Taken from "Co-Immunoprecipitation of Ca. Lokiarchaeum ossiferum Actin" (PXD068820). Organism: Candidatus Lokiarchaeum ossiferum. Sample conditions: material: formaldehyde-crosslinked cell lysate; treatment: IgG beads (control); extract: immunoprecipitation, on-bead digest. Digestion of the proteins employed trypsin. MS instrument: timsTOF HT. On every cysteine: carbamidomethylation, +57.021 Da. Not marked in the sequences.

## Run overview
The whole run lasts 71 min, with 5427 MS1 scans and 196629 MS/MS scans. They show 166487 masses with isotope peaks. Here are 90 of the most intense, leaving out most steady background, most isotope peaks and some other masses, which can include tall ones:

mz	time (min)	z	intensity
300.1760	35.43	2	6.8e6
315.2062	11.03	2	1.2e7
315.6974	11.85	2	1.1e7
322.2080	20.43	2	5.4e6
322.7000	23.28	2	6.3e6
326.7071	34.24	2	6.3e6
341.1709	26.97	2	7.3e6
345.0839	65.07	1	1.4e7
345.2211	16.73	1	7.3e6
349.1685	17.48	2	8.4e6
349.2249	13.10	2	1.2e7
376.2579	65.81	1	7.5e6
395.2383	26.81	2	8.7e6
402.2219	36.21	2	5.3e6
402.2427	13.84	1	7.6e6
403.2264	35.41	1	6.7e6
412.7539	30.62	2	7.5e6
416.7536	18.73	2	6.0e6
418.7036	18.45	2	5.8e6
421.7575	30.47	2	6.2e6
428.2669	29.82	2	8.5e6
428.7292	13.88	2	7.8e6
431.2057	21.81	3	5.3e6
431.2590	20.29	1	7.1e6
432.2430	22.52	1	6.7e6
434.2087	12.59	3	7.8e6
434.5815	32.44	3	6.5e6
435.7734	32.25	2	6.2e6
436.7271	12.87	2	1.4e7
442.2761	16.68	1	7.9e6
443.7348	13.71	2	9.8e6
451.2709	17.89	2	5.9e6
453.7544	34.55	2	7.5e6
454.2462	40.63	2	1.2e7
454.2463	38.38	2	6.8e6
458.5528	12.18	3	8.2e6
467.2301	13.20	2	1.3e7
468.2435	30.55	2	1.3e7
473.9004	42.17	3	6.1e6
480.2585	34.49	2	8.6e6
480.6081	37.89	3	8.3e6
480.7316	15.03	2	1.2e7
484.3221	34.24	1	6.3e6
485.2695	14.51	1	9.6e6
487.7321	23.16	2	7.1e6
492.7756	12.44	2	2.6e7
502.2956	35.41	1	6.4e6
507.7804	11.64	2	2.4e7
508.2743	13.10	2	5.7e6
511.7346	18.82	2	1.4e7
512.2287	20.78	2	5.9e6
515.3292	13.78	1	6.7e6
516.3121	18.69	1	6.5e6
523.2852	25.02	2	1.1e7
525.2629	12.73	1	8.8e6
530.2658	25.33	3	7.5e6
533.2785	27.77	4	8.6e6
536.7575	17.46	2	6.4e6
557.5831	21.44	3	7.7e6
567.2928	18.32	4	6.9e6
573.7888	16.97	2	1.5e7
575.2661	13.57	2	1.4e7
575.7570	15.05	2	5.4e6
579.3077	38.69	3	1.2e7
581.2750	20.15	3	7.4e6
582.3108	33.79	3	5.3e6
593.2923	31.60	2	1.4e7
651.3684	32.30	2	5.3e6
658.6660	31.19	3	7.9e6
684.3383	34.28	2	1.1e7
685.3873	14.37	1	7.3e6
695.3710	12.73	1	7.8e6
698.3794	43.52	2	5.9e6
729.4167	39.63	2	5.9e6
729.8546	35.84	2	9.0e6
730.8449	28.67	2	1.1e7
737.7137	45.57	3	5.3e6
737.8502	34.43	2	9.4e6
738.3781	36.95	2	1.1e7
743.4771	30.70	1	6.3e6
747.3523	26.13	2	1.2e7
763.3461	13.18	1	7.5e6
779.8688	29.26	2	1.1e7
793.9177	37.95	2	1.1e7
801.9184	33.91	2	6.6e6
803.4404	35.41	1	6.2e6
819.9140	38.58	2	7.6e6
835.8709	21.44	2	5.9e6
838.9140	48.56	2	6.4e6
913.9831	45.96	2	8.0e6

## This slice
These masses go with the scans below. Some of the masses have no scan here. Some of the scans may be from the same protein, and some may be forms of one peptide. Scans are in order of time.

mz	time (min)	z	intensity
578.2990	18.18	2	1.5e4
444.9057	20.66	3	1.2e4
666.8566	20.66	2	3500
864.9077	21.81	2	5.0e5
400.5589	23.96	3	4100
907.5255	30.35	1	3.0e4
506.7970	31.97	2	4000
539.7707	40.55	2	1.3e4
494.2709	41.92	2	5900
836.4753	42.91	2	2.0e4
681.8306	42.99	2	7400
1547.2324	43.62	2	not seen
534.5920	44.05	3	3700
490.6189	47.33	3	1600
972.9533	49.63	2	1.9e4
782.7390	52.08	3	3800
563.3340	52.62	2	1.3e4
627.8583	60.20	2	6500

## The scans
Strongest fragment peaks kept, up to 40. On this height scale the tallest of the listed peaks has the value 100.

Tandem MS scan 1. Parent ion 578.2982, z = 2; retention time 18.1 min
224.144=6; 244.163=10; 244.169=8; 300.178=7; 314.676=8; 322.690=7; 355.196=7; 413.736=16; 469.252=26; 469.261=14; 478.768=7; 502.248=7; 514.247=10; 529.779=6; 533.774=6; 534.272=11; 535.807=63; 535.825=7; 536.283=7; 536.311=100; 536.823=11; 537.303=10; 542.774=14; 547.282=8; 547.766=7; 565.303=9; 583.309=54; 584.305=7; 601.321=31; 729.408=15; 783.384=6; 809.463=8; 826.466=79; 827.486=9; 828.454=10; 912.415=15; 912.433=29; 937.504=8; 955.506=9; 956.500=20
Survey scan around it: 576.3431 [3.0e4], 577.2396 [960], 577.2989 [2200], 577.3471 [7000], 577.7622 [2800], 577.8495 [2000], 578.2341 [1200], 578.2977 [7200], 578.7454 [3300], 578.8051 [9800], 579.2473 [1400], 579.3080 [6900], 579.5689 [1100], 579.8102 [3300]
Rank 1: not identified

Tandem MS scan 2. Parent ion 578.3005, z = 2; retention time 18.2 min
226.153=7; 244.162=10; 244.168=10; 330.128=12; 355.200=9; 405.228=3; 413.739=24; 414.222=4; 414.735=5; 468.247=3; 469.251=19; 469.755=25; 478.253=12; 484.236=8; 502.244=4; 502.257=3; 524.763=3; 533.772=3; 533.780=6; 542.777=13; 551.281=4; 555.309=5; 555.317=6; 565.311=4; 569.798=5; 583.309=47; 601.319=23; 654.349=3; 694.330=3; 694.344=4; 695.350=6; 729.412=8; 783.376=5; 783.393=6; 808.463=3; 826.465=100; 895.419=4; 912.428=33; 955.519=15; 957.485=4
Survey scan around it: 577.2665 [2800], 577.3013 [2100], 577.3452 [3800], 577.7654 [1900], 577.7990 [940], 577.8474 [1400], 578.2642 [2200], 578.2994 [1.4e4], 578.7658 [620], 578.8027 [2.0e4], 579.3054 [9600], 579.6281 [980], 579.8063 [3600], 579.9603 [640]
Rank 1: unknown

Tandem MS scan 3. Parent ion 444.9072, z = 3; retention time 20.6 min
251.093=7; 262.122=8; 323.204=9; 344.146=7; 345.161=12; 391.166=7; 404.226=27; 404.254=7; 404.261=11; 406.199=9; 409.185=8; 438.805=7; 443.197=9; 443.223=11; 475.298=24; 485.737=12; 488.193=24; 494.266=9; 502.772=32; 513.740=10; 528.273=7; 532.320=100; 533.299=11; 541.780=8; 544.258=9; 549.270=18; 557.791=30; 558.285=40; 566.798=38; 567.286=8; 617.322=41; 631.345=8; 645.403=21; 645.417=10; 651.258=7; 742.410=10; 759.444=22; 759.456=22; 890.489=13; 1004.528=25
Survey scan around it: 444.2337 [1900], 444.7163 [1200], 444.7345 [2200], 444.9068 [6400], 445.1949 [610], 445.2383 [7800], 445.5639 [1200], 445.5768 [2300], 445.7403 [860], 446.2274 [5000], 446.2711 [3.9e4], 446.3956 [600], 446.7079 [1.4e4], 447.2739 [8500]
Rank 1: VTQNMNLGATRK (99%)
Assignments:
y6^2 323.204
y3 404.261
b4 443.223
y4 475.298
QNMN internal 488.193
y9^2 502.772
y5 532.320
y10-H2O^2 557.791
y10-NH3^2 558.285
y10^2 566.798
y11^2 617.322
y6 645.403
y7 759.444
y8 890.489
y9 1004.528

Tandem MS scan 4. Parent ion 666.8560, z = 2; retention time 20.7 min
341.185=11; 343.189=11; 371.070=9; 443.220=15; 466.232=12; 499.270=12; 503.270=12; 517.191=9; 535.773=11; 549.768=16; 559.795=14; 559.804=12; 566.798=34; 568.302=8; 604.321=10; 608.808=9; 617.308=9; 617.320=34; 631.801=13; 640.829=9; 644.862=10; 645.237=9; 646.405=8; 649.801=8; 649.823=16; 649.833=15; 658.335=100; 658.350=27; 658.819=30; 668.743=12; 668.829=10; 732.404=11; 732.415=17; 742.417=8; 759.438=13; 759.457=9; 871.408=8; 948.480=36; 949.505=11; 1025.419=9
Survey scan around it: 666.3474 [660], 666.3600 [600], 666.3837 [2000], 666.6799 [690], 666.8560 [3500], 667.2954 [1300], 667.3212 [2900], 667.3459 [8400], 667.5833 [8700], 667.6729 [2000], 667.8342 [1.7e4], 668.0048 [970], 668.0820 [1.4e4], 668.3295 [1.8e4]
Same neutral mass as scan 3, at another charge and at about the same time. The peaks in common include that scan's b4, y7, y10^2 and y11^2.
Rank 1: VTQNMNLGATRK (90%)
Assignments:
b4 443.220
y10^2 566.798
y11-NH3^2 608.808
y11^2 617.320
precursor-NH3^2 658.350
y7-NH3 742.417
y7 759.438

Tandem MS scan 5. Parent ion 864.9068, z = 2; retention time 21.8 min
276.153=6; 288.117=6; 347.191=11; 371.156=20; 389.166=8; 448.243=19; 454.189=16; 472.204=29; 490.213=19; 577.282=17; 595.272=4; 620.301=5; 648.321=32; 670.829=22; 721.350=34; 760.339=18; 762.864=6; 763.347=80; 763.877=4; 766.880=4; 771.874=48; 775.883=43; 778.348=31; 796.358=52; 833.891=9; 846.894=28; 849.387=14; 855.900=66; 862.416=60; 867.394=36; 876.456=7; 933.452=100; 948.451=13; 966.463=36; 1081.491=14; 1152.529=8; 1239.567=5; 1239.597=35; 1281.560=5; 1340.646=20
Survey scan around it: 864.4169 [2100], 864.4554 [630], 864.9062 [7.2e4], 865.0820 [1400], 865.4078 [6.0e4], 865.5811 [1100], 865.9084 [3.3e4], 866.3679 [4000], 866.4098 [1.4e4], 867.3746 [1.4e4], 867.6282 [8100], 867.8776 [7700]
Rank 1: LSGDDFVPGSNTYVEK picked at isotope +1 (20%); alternatively LSGDDFVPGSN[Deamidated]TYVEK (10%)
Deamidation and a 13C precursor both add about 1 Da.
Assignments (first sequence):
y2 276.153
precursor-NH3^2 855.900

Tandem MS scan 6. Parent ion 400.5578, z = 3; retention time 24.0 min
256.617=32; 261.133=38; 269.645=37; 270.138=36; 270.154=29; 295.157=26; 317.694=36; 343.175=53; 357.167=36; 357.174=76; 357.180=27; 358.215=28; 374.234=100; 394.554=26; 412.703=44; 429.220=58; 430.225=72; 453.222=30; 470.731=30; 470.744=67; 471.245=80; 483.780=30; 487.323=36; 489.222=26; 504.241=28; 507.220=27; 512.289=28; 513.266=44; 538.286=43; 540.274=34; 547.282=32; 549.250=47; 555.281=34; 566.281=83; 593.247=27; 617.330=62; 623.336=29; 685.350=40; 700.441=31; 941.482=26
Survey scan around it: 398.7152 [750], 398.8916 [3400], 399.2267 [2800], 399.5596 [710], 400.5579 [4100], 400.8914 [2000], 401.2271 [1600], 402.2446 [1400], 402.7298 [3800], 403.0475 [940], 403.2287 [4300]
Rank 1: TRGNHFINIK (98%)
Assignments:
y5^2 317.694
b6^2 357.180
y3 374.234
precursor-H2O^3 394.554
b4 429.220
b8^2 470.744
b8^2 isotope 471.245
y4 487.323
a5 538.286
b5-NH3 549.250
b5 566.281

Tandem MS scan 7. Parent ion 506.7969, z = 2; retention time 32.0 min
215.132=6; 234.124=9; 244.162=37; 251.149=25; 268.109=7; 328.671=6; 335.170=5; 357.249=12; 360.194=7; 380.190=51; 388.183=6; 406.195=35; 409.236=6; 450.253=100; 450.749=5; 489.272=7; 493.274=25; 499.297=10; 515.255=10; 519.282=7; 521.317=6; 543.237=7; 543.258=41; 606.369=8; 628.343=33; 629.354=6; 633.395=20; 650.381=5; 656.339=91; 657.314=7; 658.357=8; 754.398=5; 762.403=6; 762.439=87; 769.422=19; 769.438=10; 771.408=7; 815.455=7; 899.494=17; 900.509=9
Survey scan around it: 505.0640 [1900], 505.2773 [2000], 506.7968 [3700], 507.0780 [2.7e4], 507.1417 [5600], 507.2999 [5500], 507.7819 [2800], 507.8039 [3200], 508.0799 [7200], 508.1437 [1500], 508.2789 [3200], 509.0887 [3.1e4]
Rank 1: HLLEYLPK (70%); alternatively HLELYLPK (10%); alternatively LHLEYLPK (10%)
Two adjacent residues could be the other way round.
Assignments (first sequence):
y2 244.162
b2 251.149
b5^2 328.671
y3 357.249
LEY-H2O internal 388.183
LEY internal 406.195
b4 493.274
LLEY internal 519.282
a5 628.343
b5 656.339
y6 762.439
b6 769.422

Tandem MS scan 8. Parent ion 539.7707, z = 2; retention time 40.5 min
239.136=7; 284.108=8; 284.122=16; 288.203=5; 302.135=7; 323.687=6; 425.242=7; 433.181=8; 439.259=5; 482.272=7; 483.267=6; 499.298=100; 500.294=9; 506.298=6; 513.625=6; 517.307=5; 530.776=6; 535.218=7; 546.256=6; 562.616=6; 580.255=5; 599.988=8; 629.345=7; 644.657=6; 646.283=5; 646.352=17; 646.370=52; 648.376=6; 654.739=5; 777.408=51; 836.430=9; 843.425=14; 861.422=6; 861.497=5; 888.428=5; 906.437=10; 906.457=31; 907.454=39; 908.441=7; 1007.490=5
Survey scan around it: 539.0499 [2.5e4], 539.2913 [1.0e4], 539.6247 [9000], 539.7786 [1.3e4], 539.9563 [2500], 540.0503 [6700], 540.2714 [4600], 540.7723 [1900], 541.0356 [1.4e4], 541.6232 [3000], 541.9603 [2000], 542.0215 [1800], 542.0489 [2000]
Rank 1: ATEMFPNLR (99%)
Assignments:
b3-H2O 284.122
y2 288.203
b3 302.135
y5^2 323.687
b4 433.181
y4-NH3 482.272
y4 499.298
y5-NH3 629.345
y5 646.370
y6 777.408
y7 906.457
y8 1007.490

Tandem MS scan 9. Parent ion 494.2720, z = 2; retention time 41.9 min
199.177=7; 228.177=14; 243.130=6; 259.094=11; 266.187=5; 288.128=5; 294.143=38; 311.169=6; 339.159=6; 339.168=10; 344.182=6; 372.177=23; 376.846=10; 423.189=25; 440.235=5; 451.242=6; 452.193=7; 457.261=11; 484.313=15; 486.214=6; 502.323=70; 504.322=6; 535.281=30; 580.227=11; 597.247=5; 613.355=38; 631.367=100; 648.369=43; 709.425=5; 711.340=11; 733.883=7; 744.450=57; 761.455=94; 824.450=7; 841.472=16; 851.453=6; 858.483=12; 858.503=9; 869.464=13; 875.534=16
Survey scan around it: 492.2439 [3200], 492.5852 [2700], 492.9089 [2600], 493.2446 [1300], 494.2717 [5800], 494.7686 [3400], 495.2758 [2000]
Rank 1: ENLEEILK (99%)
Assignments:
EE internal 259.094
b3-H2O 339.168
LEE internal 372.177
y4-H2O 484.313
b4 486.214
y4 502.323
b5-H2O 597.247
y5-H2O 613.355
y5 631.367
y6 744.450
y7-NH3 841.472
y7 858.483

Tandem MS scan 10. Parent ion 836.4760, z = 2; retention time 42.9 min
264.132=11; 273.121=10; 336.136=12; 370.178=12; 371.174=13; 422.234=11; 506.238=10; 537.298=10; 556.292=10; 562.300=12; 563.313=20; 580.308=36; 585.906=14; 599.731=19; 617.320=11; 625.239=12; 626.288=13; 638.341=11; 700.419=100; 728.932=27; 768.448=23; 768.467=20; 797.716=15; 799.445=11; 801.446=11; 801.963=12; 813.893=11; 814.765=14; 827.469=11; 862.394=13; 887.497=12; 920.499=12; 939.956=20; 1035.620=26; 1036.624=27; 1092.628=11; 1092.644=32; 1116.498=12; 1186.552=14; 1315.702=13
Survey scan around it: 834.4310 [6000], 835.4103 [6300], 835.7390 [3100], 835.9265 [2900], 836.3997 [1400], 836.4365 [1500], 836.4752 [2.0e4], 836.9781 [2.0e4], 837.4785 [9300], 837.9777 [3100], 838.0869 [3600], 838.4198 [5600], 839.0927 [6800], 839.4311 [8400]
Rank 1: ASGGPPIGPAVGPTGVPIK (90%)
Assignments:
b4 273.121
b5 370.178
b7-H2O 562.300
b7 580.308
y15^2 700.419
y16^2 728.932
y8 768.467
precursor-H2O^2 827.469
y11 1035.620
y11 isotope 1036.624
y12 1092.644
b16 1315.702

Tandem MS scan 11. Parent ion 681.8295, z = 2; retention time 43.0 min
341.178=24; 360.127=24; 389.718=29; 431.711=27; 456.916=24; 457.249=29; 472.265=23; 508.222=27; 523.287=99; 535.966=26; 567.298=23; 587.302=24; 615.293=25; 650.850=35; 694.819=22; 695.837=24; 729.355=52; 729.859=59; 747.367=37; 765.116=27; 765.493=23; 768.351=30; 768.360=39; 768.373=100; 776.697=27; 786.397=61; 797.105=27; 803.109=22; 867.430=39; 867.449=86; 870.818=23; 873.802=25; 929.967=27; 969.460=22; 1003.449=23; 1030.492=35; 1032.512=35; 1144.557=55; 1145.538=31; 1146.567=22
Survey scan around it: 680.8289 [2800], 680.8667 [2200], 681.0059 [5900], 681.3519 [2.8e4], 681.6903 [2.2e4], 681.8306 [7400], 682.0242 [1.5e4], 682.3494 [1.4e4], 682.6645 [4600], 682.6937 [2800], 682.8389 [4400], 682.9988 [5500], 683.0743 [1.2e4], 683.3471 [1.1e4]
Rank 1: FANYVMNYVNK (99%)
Assignments:
NYVM internal 508.222
y4 523.287
y6 768.373
y7 867.430
b8 1003.449
y8 1030.492
y9 1144.557

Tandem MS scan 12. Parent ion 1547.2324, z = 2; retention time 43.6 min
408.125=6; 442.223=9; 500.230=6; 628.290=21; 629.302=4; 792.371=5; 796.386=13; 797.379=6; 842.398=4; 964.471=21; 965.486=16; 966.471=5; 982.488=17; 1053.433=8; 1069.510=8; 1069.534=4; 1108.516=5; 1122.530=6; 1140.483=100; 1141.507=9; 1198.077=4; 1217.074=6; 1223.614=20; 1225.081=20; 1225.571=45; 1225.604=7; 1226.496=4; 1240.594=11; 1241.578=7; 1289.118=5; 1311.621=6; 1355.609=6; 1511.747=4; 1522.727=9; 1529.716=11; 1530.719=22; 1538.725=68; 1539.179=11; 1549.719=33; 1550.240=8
Rank 1: unidentified

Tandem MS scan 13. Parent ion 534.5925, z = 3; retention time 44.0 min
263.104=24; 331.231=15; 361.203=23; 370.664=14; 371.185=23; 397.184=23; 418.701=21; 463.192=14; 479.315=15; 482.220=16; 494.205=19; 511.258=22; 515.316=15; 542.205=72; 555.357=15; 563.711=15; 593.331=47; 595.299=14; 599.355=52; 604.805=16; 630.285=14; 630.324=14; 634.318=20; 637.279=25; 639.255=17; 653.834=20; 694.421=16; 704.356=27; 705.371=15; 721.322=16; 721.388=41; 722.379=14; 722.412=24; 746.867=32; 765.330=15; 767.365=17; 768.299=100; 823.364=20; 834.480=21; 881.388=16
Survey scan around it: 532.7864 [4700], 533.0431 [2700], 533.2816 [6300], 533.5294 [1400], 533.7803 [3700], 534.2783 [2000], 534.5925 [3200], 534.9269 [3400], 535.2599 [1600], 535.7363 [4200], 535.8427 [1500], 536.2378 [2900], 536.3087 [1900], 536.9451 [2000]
Rank 1: SAMHDPEIQDFLAK (90%)
Assignments:
y3 331.231
y6^2 361.203
b5 542.205
y5 593.331
b6 639.255
y6-NH3 704.356
y6 721.388
b7 768.299
y7 834.480
b8 881.388

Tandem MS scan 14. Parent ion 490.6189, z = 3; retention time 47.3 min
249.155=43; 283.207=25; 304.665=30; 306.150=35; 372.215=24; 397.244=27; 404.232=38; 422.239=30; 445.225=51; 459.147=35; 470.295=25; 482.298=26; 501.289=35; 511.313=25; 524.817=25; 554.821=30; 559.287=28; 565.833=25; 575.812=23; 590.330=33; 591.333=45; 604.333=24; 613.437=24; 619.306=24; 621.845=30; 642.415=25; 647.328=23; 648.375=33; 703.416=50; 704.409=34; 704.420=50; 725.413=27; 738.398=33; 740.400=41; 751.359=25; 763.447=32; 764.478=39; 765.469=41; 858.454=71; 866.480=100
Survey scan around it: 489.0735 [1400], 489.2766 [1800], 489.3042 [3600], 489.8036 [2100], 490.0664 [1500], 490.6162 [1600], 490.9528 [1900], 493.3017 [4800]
Rank 1: KVGTILDAIHAGFK (90%)
Assignments:
y7^2 372.215
y4-H2O 404.232
y4 422.239
b5-NH3 482.298
b10^2 524.817
y12^2 621.845
y8 858.454

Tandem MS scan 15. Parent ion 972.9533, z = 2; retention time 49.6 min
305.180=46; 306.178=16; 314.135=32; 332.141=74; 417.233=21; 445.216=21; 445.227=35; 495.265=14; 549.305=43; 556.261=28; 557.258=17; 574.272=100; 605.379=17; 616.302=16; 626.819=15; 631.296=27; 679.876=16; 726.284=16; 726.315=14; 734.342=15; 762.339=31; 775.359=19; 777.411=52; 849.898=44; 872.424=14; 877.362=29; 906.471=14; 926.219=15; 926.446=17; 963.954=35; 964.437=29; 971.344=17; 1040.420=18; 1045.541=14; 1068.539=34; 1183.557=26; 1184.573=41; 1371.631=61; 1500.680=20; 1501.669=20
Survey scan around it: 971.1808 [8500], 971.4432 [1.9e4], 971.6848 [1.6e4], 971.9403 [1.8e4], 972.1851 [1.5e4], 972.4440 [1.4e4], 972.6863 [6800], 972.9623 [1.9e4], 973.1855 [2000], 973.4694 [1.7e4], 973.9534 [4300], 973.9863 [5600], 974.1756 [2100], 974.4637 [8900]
Rank 1: TTEIEGMDYQDIMIGTK (99%)
Assignments:
y3 305.180
b3-H2O 314.135
b3 332.141
a4 417.233
b4 445.227
y5 549.305
b5-H2O 556.261
b5 574.272
b6 631.296
a7 734.342
b7 762.339
y7 777.411
b8 877.362
precursor-H2O^2 963.954
precursor-NH3^2 964.437
b9 1040.420
y9 1068.539
y10 1183.557
y12 1371.631
y13 1500.680

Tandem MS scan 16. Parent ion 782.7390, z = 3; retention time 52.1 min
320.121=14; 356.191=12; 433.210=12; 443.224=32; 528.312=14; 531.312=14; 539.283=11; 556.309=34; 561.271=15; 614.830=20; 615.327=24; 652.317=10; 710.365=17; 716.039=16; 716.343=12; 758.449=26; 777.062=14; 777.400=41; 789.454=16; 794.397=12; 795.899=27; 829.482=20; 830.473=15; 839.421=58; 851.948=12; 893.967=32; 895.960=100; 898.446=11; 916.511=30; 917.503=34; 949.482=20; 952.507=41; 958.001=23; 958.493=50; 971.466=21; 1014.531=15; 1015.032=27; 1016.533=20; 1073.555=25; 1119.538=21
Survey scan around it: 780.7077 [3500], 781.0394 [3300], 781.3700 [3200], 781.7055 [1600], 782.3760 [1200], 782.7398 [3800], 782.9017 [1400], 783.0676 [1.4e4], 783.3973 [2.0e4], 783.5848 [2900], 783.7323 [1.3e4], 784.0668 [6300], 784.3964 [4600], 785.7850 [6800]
Rank 1: SINQIISGEMNNAGKPDAFVLK (90%); alternatively NGFIQSLKDDPSQSANLLAEAK (5%)
The fragments do not clearly separate these candidates.
Assignments (first sequence):
INQ internal 356.191
DAFV internal 433.210
b4 443.224
a5 528.312
b5-NH3 539.283
b5 556.309
y20^3 716.039
precursor-NH3^3 777.062
y7 789.454
y15^2 795.899
y16^2 839.421
y17^2 895.960
y18^2 952.507
y19^2 1016.533
y20^2 1073.555

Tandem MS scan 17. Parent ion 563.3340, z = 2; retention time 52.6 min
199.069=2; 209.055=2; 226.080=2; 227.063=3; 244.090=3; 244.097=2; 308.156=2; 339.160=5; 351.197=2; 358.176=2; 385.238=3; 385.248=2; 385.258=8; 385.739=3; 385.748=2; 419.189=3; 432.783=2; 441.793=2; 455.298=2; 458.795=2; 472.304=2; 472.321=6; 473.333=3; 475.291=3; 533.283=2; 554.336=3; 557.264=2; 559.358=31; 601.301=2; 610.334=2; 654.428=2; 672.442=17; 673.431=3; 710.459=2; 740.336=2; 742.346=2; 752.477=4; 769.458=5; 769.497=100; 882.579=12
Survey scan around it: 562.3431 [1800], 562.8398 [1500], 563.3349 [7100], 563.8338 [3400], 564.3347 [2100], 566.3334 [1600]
Rank 1: ENLPLSALIR (99%)
Assignments:
b2-H2O 226.080
y7^2 385.248
y8^2 441.793
y4-NH3 455.298
y4 472.321
precursor-H2O^2 554.336
y5 559.358
y6-H2O 654.428
y6 672.442
y7 769.497
y8 882.579

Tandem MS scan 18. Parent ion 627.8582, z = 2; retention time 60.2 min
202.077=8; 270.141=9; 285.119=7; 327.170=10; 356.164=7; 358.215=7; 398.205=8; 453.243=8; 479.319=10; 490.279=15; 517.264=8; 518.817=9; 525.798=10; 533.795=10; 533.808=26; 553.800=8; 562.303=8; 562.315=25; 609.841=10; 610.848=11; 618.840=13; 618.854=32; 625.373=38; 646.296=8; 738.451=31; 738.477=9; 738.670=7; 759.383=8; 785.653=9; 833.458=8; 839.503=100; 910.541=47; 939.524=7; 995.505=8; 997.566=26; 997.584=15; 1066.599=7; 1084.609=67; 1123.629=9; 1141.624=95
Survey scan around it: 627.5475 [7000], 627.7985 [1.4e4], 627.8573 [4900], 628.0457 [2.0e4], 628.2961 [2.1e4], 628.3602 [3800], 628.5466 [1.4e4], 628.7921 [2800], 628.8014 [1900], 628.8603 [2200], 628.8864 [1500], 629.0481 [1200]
Rank 1: IGSSATIFAFLK (99%)
Assignments:
b4-H2O 327.170
b5-H2O 398.205
y9-H2O^2 490.279
b6 517.264
y10-H2O^2 533.795
y11-H2O^2 562.315
precursor-H2O^2 618.854
y5 625.373
y6 738.451
y7 839.503
y8 910.541
b10 995.505
y9 997.566
y10-H2O 1066.599
y10 1084.609
y11-H2O 1123.629
y11 1141.624

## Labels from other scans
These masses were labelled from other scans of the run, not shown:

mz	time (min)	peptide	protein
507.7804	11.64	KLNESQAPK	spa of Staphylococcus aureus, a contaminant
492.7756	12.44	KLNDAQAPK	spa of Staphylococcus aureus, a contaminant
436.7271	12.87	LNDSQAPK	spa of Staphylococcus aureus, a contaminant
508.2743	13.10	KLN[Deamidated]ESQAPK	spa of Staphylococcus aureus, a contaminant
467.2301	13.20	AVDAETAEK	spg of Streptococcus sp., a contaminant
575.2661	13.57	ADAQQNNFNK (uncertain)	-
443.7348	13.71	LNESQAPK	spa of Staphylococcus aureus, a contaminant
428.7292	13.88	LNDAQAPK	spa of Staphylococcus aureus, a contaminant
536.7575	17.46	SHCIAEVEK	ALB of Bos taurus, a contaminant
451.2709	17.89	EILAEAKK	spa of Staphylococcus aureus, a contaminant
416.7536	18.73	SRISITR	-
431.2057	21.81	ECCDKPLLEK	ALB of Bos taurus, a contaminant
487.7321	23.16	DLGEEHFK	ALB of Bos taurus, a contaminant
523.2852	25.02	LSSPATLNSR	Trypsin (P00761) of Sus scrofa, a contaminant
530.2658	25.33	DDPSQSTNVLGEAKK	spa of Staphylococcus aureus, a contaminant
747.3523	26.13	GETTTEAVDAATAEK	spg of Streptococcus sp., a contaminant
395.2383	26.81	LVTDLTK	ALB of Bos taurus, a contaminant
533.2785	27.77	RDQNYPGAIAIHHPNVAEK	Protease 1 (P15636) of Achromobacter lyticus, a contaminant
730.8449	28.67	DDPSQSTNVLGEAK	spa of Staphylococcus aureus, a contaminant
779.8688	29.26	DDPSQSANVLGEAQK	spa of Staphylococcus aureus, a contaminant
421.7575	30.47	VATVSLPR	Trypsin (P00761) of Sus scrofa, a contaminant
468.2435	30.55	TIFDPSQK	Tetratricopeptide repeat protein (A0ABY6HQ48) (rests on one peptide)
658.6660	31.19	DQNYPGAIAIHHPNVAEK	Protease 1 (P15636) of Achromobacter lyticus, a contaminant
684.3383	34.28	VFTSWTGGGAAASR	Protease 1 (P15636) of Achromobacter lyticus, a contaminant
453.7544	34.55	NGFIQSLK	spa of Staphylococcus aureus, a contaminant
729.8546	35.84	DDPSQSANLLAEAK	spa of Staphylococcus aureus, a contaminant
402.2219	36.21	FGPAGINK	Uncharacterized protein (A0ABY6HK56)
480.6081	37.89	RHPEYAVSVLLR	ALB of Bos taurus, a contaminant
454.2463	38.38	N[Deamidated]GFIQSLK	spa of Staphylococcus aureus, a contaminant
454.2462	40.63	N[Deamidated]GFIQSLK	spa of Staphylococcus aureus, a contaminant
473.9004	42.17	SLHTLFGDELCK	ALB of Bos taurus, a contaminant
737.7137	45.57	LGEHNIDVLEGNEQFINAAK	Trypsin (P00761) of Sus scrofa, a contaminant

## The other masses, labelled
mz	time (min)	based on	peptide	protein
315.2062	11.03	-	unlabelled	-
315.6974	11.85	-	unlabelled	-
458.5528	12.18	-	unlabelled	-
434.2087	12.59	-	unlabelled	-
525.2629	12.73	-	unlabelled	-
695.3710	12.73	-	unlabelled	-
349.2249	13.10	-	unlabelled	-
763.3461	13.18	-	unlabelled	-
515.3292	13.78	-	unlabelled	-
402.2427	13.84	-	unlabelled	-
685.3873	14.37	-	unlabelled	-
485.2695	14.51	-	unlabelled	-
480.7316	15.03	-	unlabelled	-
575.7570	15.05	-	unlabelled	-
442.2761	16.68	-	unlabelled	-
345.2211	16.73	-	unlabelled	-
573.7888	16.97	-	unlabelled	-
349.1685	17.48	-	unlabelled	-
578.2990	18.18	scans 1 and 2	unlabelled	-
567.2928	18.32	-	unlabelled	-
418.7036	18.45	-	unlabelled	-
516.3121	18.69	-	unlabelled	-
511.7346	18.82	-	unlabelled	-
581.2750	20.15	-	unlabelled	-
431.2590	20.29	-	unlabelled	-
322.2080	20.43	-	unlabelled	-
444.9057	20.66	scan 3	VTQNMNLGATRK	RNA polymerase-associated protein RapA (A0ABY6HLL0)
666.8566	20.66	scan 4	VTQNMNLGATRK	RNA polymerase-associated protein RapA (A0ABY6HLL0)
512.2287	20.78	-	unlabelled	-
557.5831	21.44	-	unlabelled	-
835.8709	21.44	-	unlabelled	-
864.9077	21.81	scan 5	LSGDDFVPGSNTYVEK picked at isotope +1 (only a guess)	NADPH dehydrogenase (A0ABY6I0U1), if the peptide is right
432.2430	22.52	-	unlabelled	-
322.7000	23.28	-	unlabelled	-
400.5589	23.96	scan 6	TRGNHFINIK	Chaperone protein DnaJ (A0ABY6HNV9)
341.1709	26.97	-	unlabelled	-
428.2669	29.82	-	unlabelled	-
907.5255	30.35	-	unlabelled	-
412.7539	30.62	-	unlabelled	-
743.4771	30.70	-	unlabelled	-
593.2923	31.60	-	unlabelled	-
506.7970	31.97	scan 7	HLLEYLPK (uncertain)	NADPH dehydrogenase (A0ABY6I0U1), if the peptide is right
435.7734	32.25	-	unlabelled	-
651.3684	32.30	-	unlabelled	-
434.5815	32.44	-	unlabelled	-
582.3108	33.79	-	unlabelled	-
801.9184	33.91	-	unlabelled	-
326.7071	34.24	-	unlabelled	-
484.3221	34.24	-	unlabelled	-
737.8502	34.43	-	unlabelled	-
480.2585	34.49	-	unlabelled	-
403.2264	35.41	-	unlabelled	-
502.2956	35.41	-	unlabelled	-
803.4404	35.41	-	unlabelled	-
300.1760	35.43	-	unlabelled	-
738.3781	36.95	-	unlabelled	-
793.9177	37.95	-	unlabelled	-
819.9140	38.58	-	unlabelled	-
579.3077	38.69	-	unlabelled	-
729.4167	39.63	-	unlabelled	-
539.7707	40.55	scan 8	ATEMFPNLR	Phosphoglucomutase/phosphomannomutase (A0ABY6HW59)
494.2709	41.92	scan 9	ENLEEILK	RNA polymerase-associated protein RapA (A0ABY6HLL0)
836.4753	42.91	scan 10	ASGGPPIGPAVGPTGVPIK	rpl11
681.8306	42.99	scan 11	FANYVMNYVNK	RNA polymerase-associated protein RapA (A0ABY6HLL0)
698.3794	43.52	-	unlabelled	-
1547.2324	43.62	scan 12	unlabelled	-
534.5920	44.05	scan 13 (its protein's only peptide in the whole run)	SAMHDPEIQDFLAK	VWFA domain-containing protein (A0ABY6HX00) (rests on one peptide)
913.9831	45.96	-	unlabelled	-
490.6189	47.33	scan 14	KVGTILDAIHAGFK	NADPH dehydrogenase (A0ABY6I0U1)
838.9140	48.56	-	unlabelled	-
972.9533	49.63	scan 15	TTEIEGMDYQDIMIGTK	Phosphoglucomutase/phosphomannomutase (A0ABY6HW59)
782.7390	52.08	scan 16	SINQIISGEMNNAGKPDAFVLK	RNA polymerase-associated protein RapA (A0ABY6HLL0)
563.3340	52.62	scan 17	ENLPLSALIR	Phosphoglucomutase/phosphomannomutase (A0ABY6HW59)
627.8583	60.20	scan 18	IGSSATIFAFLK	RNA polymerase-associated protein RapA (A0ABY6HLL0)
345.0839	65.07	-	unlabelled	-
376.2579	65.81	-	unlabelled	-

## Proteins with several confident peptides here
- Scans 3, 4, 9, 11, 16 and 18: 5 peptides of RNA polymerase-associated protein RapA (NEF87_000478, A0ABY6HLL0). These scans cover residues 349-359, 687-694, 719-730, 772-783 and 868-889 of its 959 residues.
- Scans 8, 15 and 17: 3 peptides of Phosphoglucomutase/phosphomannomutase (NEF87_004030, A0ABY6HW59). These scans cover residues 216-224, 361-370 and 402-418 of its 465 residues.